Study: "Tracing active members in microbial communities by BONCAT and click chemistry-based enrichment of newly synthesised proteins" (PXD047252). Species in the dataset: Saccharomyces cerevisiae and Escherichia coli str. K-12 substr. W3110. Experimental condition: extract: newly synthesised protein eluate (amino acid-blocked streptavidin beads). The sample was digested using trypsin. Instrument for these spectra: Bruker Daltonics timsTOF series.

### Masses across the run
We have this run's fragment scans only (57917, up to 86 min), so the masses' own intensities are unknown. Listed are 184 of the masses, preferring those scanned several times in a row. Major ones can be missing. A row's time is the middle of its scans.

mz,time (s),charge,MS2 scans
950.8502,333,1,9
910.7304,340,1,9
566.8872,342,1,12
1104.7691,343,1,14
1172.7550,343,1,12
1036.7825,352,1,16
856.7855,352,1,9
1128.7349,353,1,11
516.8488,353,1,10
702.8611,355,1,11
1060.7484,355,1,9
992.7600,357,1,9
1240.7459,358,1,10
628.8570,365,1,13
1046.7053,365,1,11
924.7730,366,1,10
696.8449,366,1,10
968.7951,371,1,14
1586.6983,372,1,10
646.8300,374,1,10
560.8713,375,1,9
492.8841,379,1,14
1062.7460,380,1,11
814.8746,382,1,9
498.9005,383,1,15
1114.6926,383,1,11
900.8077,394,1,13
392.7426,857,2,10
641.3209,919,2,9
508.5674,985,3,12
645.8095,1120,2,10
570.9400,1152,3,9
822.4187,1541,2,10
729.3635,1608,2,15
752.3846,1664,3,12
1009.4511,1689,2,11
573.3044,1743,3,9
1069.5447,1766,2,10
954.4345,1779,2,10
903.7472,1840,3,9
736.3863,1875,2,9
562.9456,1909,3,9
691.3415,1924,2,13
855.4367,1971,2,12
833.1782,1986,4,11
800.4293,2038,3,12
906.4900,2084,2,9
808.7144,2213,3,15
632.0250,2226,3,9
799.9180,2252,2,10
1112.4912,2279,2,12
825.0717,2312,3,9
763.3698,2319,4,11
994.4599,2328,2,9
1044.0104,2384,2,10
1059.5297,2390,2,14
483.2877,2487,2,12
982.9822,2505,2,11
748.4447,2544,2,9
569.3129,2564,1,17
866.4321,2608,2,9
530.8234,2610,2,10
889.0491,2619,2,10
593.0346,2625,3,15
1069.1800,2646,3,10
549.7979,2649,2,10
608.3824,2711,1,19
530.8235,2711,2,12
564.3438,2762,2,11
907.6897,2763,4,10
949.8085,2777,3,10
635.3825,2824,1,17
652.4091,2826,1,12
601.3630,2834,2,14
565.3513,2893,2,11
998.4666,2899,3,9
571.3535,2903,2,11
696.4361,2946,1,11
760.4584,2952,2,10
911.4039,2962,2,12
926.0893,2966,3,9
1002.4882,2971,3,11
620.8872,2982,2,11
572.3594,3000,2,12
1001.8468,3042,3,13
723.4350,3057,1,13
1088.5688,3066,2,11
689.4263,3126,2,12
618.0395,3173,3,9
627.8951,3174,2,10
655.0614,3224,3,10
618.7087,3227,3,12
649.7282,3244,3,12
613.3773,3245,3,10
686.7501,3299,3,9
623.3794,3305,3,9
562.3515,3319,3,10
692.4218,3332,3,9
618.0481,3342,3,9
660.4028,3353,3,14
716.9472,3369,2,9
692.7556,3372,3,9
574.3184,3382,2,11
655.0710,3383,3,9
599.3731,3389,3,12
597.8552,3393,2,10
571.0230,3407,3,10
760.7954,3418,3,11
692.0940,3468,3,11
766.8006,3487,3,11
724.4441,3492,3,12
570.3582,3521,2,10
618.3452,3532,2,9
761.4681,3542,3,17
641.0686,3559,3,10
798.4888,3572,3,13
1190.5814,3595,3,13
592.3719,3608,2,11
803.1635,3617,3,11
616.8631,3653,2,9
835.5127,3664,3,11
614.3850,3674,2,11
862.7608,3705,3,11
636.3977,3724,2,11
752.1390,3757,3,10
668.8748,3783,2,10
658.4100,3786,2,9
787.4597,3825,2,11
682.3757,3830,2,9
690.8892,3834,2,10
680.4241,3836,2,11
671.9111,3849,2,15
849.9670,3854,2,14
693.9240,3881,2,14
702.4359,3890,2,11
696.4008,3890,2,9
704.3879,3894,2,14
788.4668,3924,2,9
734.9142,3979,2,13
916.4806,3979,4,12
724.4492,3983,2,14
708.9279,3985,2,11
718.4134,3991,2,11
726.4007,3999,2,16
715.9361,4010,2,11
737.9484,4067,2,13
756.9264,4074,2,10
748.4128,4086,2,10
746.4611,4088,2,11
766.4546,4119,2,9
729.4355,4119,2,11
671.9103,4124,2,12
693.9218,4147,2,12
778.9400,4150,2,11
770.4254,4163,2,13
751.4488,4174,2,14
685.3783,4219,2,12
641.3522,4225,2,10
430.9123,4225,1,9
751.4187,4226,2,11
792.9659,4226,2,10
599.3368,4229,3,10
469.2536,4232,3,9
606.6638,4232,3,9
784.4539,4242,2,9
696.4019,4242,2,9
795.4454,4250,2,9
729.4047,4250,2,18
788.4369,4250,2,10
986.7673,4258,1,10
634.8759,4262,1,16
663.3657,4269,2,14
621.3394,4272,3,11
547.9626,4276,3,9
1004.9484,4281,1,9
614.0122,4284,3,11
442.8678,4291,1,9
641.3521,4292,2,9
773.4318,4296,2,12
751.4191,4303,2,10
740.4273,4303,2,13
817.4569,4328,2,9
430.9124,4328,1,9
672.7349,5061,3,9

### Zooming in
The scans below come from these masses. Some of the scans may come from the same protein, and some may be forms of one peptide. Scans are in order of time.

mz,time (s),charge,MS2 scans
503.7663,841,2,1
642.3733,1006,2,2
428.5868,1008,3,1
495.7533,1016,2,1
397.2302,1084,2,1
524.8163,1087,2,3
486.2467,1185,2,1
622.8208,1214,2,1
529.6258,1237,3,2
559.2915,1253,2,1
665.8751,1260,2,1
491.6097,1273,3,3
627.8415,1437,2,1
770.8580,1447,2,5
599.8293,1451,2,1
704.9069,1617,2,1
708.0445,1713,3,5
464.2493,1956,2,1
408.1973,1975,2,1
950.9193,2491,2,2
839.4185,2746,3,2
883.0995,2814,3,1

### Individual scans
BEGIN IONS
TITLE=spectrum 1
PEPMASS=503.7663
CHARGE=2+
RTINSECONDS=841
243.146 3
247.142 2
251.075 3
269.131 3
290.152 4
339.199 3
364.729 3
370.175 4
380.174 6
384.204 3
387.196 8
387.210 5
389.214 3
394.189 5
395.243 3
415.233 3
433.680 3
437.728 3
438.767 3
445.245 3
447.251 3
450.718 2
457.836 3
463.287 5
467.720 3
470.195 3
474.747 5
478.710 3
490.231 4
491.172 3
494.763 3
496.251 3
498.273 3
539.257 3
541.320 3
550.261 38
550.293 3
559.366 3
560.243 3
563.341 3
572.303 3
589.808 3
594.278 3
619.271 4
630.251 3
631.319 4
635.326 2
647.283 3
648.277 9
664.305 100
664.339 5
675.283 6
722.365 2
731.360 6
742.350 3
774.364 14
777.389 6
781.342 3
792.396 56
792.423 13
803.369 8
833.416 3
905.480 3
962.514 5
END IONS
Interpreted peaks: y3 +PDR = 387.196, y4 +Y = 550.261, y5 +N = 664.305, y6 +K = 792.396, y7 +L = 905.480, y3-17 = 370.175, y5-17 = 647.283, parent-18(2+) = 494.763, int. KN = 243.146
ID: TLKNYPDR (moderate)
From: Malate synthase A (aceB, P08997), if the peptide is right

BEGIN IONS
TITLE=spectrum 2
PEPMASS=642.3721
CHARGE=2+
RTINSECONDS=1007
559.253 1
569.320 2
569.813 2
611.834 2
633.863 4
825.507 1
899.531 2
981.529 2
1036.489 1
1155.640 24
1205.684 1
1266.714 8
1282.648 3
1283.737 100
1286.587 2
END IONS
Interpreted peaks: y8 = 899.531, b9 = 981.529, b10(2+) +R = 569.320, parent-17(2+) = 633.863, parent = 1283.737
ID: RVEITGPVERK (strong)
From: Malate synthase A (aceB, P08997)

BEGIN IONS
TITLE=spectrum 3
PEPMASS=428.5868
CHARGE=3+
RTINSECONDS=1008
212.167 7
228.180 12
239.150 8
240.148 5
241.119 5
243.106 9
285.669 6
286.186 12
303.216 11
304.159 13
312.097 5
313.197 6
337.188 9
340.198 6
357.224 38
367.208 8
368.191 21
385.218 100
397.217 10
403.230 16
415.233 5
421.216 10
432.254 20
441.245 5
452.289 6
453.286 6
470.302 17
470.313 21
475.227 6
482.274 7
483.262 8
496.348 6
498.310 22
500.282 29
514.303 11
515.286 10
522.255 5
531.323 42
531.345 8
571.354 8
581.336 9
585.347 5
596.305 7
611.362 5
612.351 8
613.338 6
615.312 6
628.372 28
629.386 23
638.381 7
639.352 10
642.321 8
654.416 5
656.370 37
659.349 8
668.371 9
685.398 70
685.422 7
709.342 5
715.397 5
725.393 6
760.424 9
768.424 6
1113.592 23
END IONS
Interpreted peaks: y2 +RK = 303.216, y3 +E = 432.254, y4 +V = 531.323, y5 +P = 628.372, y6 +G = 685.398, b3 +RVE = 385.218, b6 +ITG = 656.370, y2-17 = 286.186, y3-17 = 415.233, y4-17 = 514.303, y6-17 = 668.371, y7-18 = 768.424, b2-17 = 239.150, b3-18 = 367.208, b3-17 = 368.191, b5-18 = 581.336, b6-17 = 639.352, a2 = 228.180, a3 = 357.224, int. PVER = 482.274
ID: RVEITGPVERK (very strong)
From: Malate synthase A (aceB, P08997)

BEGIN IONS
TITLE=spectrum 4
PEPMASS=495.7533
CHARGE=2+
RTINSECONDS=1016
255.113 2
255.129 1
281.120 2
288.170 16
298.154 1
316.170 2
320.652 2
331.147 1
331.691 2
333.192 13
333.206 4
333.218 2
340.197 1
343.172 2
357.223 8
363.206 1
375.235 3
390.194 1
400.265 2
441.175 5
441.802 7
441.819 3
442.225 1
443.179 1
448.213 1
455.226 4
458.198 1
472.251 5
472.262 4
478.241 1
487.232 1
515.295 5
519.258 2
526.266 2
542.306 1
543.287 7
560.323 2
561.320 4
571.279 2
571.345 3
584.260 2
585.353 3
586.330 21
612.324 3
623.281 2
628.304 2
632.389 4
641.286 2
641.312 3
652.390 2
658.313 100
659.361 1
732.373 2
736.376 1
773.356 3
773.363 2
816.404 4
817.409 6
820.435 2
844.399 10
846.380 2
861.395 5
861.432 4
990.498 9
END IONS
Interpreted peaks: y2 +WK = 333.192, y3 +D = 448.213, y4 +A = 519.258, b3 +SIR = 357.223, b4 +D = 472.251, b5 +A = 543.287, b6 +D = 658.313, b7 +W = 844.399, y6-17 = 773.356, b3-17 = 340.197, b4-17 = 455.226, b5-17 = 526.266, b6-17 = 641.286, b6-18(2+) = 320.652, a5 = 515.295, parent = 990.498, int. RDA = 343.172, int. RDAD = 458.198
ID: SIRDADWK (very strong)
From: Malate synthase A (aceB, P08997)

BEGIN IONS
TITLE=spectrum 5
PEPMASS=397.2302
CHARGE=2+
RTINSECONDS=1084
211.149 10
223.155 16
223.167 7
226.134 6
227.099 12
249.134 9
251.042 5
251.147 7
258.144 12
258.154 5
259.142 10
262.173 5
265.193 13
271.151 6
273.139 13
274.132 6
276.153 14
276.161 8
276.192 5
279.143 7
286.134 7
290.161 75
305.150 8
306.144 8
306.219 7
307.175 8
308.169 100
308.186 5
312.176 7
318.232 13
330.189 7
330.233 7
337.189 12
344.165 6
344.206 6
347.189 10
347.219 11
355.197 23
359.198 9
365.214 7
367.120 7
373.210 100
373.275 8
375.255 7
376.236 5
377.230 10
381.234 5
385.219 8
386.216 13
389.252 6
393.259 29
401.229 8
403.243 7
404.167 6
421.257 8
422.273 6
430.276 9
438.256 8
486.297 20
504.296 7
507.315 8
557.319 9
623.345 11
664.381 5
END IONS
Interpreted peaks: y2 +EK = 276.153, y3 +P = 373.210, y4 +L = 486.297, y5 +H = 623.345, y5(2+) = 312.176, b3 +GLH = 308.169, b4 +L = 421.257, y2-18 = 258.144, y3-18 = 355.197, b3-18 = 290.161, b4-18 = 403.243, a4 = 393.259, int. LH-28 = 223.155, int. PE = 227.099, int. LH = 251.147
ID: GLHLPEK (strong)
From: Malate synthase A (aceB, P08997)

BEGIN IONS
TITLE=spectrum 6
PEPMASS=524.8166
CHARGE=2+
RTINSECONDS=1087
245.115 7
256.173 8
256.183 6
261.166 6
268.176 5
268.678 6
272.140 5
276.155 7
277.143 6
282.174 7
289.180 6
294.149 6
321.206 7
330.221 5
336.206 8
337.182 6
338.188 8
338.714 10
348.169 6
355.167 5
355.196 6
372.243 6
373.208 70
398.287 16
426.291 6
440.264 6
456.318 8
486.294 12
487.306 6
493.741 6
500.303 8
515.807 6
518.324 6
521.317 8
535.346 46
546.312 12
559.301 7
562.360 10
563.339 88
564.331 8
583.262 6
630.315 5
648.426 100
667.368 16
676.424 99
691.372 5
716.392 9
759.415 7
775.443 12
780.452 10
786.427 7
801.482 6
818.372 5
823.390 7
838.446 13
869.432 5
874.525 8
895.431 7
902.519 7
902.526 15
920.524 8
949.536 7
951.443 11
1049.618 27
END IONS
Relative to scan 5, this peptide measures about 255.17 Da heavier. Recurring here: that scan's y2, y3 and y4. Shifted by that mass: scan 5's b3 to 563.339 (b5 here), b4 to 676.424 (b6 here).
Interpreted peaks: y2 +EK = 276.155, y3 +P = 373.208, y4 +L = 486.294, b2 +VR = 256.173, b5 +GLH = 563.339, b5(2+) = 282.174, b6 +L = 676.424, b6(2+) = 338.714, b8 +PE = 902.519, y3-18 = 355.196, y7-18 = 775.443, b5-17 = 546.312, a5 = 535.346, a6 = 648.426, a8 = 874.525, parent-18(2+) = 515.807
ID: VRGLHLPEK (very strong)
From: Malate synthase A (aceB, P08997)

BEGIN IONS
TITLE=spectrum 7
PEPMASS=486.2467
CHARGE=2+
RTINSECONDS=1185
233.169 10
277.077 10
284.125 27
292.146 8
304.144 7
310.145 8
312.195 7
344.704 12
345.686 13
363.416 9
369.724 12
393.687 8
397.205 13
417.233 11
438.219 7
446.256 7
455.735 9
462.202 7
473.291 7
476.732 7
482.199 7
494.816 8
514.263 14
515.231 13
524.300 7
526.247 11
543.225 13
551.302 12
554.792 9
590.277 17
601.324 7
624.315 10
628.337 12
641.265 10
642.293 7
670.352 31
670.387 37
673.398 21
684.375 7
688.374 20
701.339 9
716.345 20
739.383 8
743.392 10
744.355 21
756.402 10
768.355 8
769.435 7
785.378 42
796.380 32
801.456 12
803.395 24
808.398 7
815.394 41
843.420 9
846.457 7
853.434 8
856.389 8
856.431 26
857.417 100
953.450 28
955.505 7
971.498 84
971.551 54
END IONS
Interpreted peaks: y5 = 688.374, y6 +D = 803.395, b3 +PAD = 284.125, b4 +L = 397.205, b5 +E = 526.247, b6 +D = 641.265, y5-18 = 670.352, y6-18 = 785.378, y6-17(2+) = 393.687, y7-18 = 856.431, y7-17 = 857.417
ID: PADLEDRR (strong)
From: Malate synthase A (aceB, P08997)

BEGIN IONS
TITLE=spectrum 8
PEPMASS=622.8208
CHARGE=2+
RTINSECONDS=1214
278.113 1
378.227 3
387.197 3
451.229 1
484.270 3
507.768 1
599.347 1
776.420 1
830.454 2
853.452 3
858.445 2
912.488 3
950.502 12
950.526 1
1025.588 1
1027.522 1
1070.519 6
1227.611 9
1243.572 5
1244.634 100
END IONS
Interpreted peaks: y3 +PDR = 387.197, y5 +VL = 599.347, y6(2+) +R = 378.227, y8(2+) +PD = 484.270, b2 +NY = 278.113, b7 = 858.445, b9 +PD = 1070.519, y7-17 = 853.452, y8-17 = 950.502, a7 = 830.454, parent = 1244.634
ID: NYPDRVLPDR (very strong)
From: Malate synthase A (aceB, P08997)

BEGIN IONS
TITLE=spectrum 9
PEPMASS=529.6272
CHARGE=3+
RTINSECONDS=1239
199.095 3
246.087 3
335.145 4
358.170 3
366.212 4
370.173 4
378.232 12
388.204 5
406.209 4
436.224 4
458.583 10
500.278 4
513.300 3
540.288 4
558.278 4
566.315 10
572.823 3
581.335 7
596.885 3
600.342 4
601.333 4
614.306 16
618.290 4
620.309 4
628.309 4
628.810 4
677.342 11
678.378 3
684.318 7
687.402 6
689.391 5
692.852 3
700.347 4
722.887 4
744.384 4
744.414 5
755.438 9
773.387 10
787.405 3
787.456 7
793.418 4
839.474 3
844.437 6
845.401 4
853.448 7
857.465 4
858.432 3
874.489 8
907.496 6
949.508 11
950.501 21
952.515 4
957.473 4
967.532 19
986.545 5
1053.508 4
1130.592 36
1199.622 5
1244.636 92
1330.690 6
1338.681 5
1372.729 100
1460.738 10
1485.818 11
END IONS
Interpreted peaks: y4 = 500.278, y6 +RV = 755.438, y6(2+) = 378.232, y8 +PD = 967.532, y9 +Y = 1130.592, y10 +N = 1244.636, y11 +K = 1372.729, y12 +L = 1485.818, y3-17 = 370.173, y5-18 = 581.335, y7-17 = 853.448, y8-18 = 949.508, y8-17 = 950.501, y10-17(2+) = 614.306, int. KNY = 406.209
ID: TLKNYPDRVLPDR (very strong)
From: Malate synthase A (aceB, P08997)

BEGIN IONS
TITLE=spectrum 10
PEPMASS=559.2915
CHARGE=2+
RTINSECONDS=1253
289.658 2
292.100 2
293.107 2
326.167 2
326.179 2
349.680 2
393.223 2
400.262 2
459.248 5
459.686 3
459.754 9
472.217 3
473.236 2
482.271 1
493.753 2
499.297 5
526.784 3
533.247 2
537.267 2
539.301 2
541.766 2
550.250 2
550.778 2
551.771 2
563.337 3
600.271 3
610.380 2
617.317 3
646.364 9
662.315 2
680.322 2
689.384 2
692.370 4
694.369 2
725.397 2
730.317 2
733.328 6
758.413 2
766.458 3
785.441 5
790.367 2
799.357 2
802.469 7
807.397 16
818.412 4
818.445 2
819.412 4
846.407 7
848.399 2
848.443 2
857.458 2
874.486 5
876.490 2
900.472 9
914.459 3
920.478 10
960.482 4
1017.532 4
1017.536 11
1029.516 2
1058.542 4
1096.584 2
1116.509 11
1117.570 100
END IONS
Interpreted peaks: y4 = 499.297, y5 +F = 646.364, y6 +R = 802.469, y7(2+) +D = 459.248, b4 = 472.217, b6 +FN = 733.328, b7 +L = 846.407, y4-17 = 482.271, y6-17 = 785.441, y6-17(2+) = 393.223, y7-17 = 900.472, y8-17 = 1029.516, a7 = 818.412, parent-17(2+) = 550.778, parent = 1117.570, a7 M+1 = 819.412
ID: AEDRFNLPR (very strong)
From: Malate synthase A (aceB, P08997)

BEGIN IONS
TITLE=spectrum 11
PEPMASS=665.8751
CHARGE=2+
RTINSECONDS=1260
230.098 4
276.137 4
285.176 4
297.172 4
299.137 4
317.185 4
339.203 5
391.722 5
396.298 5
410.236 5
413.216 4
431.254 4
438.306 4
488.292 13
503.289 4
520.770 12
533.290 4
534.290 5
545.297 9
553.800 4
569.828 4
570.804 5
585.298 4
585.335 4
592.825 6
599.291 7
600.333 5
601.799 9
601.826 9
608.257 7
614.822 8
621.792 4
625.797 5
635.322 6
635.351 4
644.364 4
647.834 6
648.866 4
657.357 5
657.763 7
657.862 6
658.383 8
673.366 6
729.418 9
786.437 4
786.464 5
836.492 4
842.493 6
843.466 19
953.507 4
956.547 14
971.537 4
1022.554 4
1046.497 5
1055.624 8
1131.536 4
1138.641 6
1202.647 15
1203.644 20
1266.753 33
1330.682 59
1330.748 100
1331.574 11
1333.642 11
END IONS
Interpreted peaks: y4 = 431.254, y5 +N = 545.297, y6 +L = 658.383, y7 +A = 729.418, y8 +N = 843.466, y9 +I = 956.547, y10 +V = 1055.624, y11 +M[Oxidation] = 1202.647, y11(2+) = 601.826, b2 +KM[Oxidation] = 276.137, b4 +VI = 488.292, b6 +NA = 673.366, b7 +L = 786.464, b9 +NA = 971.537, b11(2+) +NV = 592.825, y11-64(2+) = 569.828, b5-17 = 585.298, b8-64 = 836.492, b9-18 = 953.507, b10-18(2+) = 534.290, parent-17(2+) = 657.357, parent = 1330.748, parent-17(2+) M+1 = 657.862, y11 M+1 = 1203.644
ID: KM[Oxidation]VINALNANVK (very strong)
From: Malate synthase A (aceB, P08997)

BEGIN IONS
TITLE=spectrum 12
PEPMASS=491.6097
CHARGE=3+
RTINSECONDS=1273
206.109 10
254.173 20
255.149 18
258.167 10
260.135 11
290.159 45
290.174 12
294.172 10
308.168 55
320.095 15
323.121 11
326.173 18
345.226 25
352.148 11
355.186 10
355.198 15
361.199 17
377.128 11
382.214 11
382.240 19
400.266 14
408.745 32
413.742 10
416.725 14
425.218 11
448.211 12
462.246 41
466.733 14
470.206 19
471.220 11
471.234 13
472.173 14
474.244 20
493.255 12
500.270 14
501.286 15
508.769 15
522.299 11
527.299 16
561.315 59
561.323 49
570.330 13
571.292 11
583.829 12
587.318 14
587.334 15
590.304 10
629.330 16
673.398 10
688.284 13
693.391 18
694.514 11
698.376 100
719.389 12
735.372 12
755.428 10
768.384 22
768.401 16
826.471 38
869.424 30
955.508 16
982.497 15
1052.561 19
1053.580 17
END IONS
Compared with scan 5, this peptide measures about 679.36 Da heavier. The peaks in common include that scan's b3. Moved by the same mass: that scan's y2 to 955.508 (y7 here), y3 to 1052.561 (y8 here).
Interpreted peaks: y2 +WR = 361.199, y3 +T = 462.246, y4 +V = 561.315, y5 +H = 698.376, y6 +K = 826.471, y6(2+) = 413.742, y7 +E = 955.508, y8 +P = 1052.561, b3 +GLH = 308.168, b3-18 = 290.159, b6-18 = 629.330, int. PEK = 355.198
ID: GLHLPEKHVTWR (very strong)
From: Malate synthase A (aceB, P08997)

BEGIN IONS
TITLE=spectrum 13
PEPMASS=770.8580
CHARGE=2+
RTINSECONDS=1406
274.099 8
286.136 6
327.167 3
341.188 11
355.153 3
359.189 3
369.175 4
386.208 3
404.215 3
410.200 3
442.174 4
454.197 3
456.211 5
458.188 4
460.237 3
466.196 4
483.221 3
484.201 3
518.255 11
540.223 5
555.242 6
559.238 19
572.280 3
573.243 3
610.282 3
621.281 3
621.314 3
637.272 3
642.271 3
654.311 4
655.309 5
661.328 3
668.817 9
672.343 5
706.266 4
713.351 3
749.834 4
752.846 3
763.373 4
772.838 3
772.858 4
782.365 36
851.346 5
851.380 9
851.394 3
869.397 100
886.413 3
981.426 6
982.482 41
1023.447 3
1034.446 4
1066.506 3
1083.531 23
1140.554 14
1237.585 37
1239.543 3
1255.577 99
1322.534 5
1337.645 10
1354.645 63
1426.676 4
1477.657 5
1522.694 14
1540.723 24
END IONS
Interpreted peaks: y4 = 404.215, y5 +N = 518.255, y7 +YT = 782.365, y8 +S = 869.397, y9 +I = 982.482, y10 +T = 1083.531, y11 +G = 1140.554, y12 +N[Deamidated] = 1255.577, y13 +V = 1354.645, y14(2+) +A = 713.351, b3 +DAV = 286.136, b5 +N[Deamidated]G = 458.188, b6 +T = 559.238, b10 = 1023.447, y4-18 = 386.208, y8-18 = 851.394, y10-17 = 1066.506, y13-18(2+) = 668.817, b7-18 = 654.311, int. GTIS = 359.189, int. SYTN = 466.196
ID: DAVN[Deamidated]GTISYTNEAGK (very strong)
From: Malate synthase A (aceB, P08997)

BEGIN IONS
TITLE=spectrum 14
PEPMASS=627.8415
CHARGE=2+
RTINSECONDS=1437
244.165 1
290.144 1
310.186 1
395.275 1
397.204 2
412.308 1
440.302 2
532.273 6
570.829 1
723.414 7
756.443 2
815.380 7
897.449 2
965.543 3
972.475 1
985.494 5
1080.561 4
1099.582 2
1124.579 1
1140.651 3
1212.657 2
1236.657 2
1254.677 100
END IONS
Interpreted peaks: y2 +DR = 290.144, y4 +LE = 532.273, y7 +PAD = 815.380, y9 +GI = 985.494, b4 = 440.302, b7 +PAD = 723.414, b9 +LE = 965.543, b10 +D = 1080.561, y10-17 = 1124.579, b3-17 = 310.186, parent = 1254.677
ID: IRGIPADLEDR (very strong)
From: Malate synthase A (aceB, P08997)

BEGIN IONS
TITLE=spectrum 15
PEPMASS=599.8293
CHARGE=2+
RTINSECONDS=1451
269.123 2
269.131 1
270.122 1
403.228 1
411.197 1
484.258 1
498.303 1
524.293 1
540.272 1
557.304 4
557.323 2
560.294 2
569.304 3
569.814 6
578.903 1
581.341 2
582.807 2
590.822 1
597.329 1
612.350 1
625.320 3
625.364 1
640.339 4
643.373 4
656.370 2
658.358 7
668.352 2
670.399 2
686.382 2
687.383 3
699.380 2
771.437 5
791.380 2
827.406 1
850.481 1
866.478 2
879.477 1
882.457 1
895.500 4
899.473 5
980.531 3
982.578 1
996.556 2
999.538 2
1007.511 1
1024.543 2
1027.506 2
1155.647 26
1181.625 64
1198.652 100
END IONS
Interpreted peaks: y3 +VER = 403.228, y5 +GP = 557.304, y6 +T = 658.358, y7 +I = 771.437, b6 = 699.380, b8 +PV = 895.500, b9 +E = 1024.543, y6-18 = 640.339, b3-17 = 411.197, b9-17 = 1007.511, parent-18(2+) = 590.822, parent = 1198.652
ID: [Carbamyl]-RVEITGPVER (weak)
From: Malate synthase A (aceB, P08997), if the peptide is right

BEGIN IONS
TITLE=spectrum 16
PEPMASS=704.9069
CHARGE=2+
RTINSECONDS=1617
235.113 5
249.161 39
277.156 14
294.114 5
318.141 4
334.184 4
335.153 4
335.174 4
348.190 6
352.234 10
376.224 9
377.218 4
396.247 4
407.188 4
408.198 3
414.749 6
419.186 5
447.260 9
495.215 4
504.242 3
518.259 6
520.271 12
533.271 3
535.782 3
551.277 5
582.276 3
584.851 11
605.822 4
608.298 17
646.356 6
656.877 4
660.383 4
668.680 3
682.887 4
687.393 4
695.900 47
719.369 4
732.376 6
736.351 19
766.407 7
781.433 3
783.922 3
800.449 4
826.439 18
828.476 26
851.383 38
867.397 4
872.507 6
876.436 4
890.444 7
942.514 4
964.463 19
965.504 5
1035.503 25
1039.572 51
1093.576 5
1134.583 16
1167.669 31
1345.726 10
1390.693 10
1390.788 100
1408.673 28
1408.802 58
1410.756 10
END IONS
Interpreted peaks: y2 +C[Carbamidomethyl]R = 335.153, y5 +VLI = 660.383, y7 +PA = 828.476, y7(2+) = 414.749, y8 +N = 942.514, y9 +P = 1039.572, y10 +K = 1167.669, b3-18 = 352.234, parent-18(2+) = 695.900, parent = 1408.802
ID: QLKPNPAVLIC[Carbamidomethyl]R (very strong)
From: Malate synthase A (aceB, P08997)

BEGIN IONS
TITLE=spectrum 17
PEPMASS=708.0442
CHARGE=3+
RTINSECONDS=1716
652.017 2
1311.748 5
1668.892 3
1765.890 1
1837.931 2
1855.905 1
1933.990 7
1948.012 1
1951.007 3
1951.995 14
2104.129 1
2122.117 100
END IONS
Interpreted peaks: y11 = 1311.748, y14 +LED = 1668.892, y17 +PAD = 1951.995, b18 = 1948.012, y15-18 = 1765.890, y16-17 = 1837.931, y17-18 = 1933.990, parent = 2122.117
ID: GIPADLEDRRVEITGPVER (weak)
From: Malate synthase A (aceB, P08997), if the peptide is right

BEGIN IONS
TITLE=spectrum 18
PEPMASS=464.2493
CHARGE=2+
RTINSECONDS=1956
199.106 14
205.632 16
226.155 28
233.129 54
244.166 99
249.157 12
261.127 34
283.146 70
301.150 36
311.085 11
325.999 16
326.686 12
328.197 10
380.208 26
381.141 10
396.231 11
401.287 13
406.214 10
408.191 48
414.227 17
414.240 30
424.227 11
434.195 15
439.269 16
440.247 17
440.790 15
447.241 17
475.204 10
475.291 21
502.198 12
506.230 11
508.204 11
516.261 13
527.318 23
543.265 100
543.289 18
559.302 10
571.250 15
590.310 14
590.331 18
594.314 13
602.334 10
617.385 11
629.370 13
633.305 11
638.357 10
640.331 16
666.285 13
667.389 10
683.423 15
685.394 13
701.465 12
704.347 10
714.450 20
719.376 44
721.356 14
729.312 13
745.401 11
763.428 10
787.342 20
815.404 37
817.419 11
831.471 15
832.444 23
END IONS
Interpreted peaks: y2 +PK = 244.166, y5 +FYL = 667.389, b2 +PY = 261.127, b3 +F = 408.191, b4 +Y = 571.250, y2-18 = 226.155, a2 = 233.129, a4 = 543.265
ID: PYFYLPK (strong)
From: Malate synthase A (aceB, P08997) (or a close relative)

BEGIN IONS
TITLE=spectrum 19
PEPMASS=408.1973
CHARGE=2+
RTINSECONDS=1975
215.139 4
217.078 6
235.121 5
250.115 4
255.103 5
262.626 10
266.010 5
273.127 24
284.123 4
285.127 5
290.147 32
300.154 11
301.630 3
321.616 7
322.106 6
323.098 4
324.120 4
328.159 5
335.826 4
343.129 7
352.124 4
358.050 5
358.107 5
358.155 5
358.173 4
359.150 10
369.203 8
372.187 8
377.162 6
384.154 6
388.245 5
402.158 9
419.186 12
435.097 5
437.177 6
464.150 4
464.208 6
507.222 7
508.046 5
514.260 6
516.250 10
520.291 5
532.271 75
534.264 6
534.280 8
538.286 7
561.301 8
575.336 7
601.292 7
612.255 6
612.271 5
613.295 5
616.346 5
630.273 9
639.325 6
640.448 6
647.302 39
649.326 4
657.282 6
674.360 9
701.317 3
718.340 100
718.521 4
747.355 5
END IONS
Relative to scan 7, the neutral mass is about 156.10 Da lighter. Shared peaks include that scan's b3. Shifted by that mass: scan 7's y5 to 532.271 (y4 here), y6 to 647.302 (y5 here).
Interpreted peaks: y2 +DR = 290.147, y3 +E = 419.186, y4 +L = 532.271, y5 +D = 647.302, y6 +A = 718.340, b3 +PAD = 284.123, y3-17 = 402.158, y4-18 = 514.260, y5-17 = 630.273, y6-17 = 701.317, int. ADL = 300.154
ID: PADLEDR (very strong)
From: Malate synthase A (aceB, P08997)

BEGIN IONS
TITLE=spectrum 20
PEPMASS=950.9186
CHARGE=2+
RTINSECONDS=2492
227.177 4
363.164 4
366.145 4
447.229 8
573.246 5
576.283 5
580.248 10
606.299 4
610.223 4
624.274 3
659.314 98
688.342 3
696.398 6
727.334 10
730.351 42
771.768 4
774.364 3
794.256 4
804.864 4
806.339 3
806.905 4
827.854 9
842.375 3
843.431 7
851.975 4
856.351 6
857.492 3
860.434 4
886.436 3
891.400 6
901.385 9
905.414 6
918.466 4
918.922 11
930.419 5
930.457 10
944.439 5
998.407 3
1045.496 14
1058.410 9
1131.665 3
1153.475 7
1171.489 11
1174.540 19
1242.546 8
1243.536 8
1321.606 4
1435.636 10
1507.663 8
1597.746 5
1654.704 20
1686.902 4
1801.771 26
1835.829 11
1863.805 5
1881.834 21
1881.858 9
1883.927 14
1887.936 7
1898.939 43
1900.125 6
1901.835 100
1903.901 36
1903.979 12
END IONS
Interpreted peaks: y3 +WNK = 447.229, y5 +PD = 659.314, y6 +A = 730.351, y7 +L = 843.431, y8 +S = 930.457, y9 +D = 1045.496, y10 +E = 1174.540, y11 +F = 1321.606, y13 +AD = 1507.663, y14 +M[Oxidation] = 1654.704, y14(2+) = 827.854, y15 +F = 1801.771, y15(2+) = 901.385, b5 = 580.248, b7 +FE = 856.351, b9 +DS = 1058.410, b10 +L = 1171.489, b11 +A = 1242.546, b10-18 = 1153.475, parent-64(2+) = 918.922, int. FM[Oxidation]A = 366.145
ID: VFM[Oxidation]ADFEDSLAPDWNK (very strong)
From: Malate synthase A (aceB, P08997)

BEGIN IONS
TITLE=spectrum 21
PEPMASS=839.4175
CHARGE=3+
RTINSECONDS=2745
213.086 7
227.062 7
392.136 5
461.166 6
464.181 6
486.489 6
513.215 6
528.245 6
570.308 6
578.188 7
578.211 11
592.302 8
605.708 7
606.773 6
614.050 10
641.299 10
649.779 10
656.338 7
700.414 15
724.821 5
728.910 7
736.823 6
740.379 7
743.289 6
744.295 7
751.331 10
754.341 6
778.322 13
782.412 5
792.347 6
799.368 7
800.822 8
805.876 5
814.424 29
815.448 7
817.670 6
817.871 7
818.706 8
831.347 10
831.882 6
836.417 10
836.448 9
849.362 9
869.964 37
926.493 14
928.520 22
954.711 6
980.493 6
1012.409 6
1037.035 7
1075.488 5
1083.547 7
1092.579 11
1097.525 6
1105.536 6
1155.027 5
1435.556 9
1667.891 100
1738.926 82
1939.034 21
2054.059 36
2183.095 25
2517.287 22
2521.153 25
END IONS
Interpreted peaks: y6 = 700.414, y7 +D = 815.448, y8 +I = 928.520, y14 = 1667.891, y15 +A = 1738.926, y15(2+) = 869.964, y16(2+) +L = 926.493, y17 +S = 1939.034, y18 +D = 2054.059, y19 +E = 2183.095, b5 = 578.211, b7 +SL = 778.322, b8 +A = 849.362, y19-17(2+) = 1083.547, b8-18 = 831.347, b13-17(2+) = 736.823, int. PD = 213.086, int. PDWNK = 641.299
ID: ADFEDSLAPDWNKVIDGQINLR (strong)
From: Malate synthase A (aceB, P08997)

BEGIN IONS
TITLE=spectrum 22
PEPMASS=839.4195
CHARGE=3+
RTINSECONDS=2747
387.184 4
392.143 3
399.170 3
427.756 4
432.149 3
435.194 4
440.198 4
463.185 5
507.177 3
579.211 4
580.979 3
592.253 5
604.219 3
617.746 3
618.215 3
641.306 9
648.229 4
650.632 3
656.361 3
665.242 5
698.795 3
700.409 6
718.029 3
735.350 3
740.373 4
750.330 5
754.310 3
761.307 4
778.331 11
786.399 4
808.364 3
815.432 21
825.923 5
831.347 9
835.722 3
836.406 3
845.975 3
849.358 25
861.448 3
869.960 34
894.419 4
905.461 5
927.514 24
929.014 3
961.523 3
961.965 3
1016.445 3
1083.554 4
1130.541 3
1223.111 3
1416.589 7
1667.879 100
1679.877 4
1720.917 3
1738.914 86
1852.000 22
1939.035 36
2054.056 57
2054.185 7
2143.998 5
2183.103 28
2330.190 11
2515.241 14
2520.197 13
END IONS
Same precursor as scan 21 and at about the same time. The peaks in common include scan 21's y6, y7, y14, y15, y15(2+), y17, y18 and y19.
Interpreted peaks: y6 = 700.409, y7 +D = 815.432, y14 = 1667.879, y15 +A = 1738.914, y15(2+) = 869.960, y16 +L = 1852.000, y17 +S = 1939.035, y18 +D = 2054.056, y19 +E = 2183.103, y20 +F = 2330.190, y21(2+) +D = 1223.111, b4 = 463.185, b6 +DS = 665.242, b7 +L = 778.331, b8 +A = 849.358, y14-17(2+) = 825.923, y15-18 = 1720.917, y15-17(2+) = 861.448, y17-17(2+) = 961.523, y19-17(2+) = 1083.554, b8-18 = 831.347, a7 = 750.330, int. DSLA = 387.184, int. DFE = 392.143, int. PDWNK = 641.306, int. PDWNKV = 740.373
ID: ADFEDSLAPDWNKVIDGQINLR (strong)
From: Malate synthase A (aceB, P08997)

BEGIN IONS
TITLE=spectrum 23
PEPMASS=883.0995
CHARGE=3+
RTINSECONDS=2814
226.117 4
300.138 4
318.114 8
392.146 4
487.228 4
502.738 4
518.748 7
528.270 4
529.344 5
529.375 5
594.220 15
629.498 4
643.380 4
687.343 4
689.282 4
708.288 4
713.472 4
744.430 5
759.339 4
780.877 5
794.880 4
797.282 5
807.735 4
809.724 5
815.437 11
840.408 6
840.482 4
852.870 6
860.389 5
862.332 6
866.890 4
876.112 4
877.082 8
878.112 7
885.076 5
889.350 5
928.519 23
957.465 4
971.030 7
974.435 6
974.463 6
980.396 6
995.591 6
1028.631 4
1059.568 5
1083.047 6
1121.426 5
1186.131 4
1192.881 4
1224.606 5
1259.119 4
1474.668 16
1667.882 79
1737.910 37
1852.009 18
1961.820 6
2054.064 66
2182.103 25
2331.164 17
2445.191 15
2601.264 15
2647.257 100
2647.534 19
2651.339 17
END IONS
Relative to scan 22, this peptide measures about 131.04 Da heavier. Shared peaks include that scan's y7, y14, y16 and y18. Moved by the same mass: scan 22's b4 to 594.220 (b5 here), b8 to 980.396 (b9 here).
Interpreted peaks: y5 = 643.380, y7 +DG = 815.437, y8 +I = 928.519, y14 = 1667.882, y16 +LA = 1852.009, y18 +DS = 2054.064, y21 +DFE = 2445.191, b3 +MAD = 318.114, b5 +FE = 594.220, b9 = 980.396, b15(2+) = 860.389, b17(2+) +ID = 974.435, y19-18(2+) = 1083.047, parent-18(3+) = 877.082, int. DFE = 392.146
ID: MADFEDSLAPDWNKVIDGQINLR (moderate)
From: Malate synthase A (aceB, P08997), if the peptide is right

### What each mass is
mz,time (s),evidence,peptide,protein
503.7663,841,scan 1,TLKNYPDR (uncertain),"aceB, if the peptide is right"
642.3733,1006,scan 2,RVEITGPVERK,aceB
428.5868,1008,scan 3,RVEITGPVERK,aceB
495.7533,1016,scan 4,SIRDADWK,aceB
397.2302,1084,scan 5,GLHLPEK,aceB
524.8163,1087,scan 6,VRGLHLPEK,aceB
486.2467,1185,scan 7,PADLEDRR,aceB
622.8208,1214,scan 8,NYPDRVLPDR,aceB
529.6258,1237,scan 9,TLKNYPDRVLPDR,aceB
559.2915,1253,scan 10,AEDRFNLPR,aceB
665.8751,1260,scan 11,KM[Oxidation]VINALNANVK,aceB
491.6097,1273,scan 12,GLHLPEKHVTWR,aceB
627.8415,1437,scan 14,IRGIPADLEDR,aceB
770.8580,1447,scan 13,DAVN[Deamidated]GTISYTNEAGK,aceB
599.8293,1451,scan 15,[Carbamyl]-RVEITGPVER (only a guess),"aceB, if the peptide is right"
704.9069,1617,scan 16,QLKPNPAVLIC[Carbamidomethyl]R,aceB
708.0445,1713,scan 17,GIPADLEDRRVEITGPVER (uncertain),"aceB, if the peptide is right"
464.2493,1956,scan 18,PYFYLPK,aceB (or a close relative)
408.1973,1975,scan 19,PADLEDR,aceB
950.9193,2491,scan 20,VFM[Oxidation]ADFEDSLAPDWNK,aceB
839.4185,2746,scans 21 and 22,ADFEDSLAPDWNKVIDGQINLR,aceB
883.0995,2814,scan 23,MADFEDSLAPDWNKVIDGQINLR (uncertain),"aceB, if the peptide is right"

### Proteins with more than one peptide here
- Scans 2, 3, 4, 5, 6, 7, 8, 9, 10, 11, 12, 13, 14, 16, 18, 19, 20, 21 and 22: 17 peptides of Malate synthase A (aceB, P08997). These scans cover residues 72-152, 155-180, 209-215, 232-240 and 286-298 of its 533 residues. 1 of the peptides could also come from a close relative. Scans 1, 15, 17 and 23 may belong here too.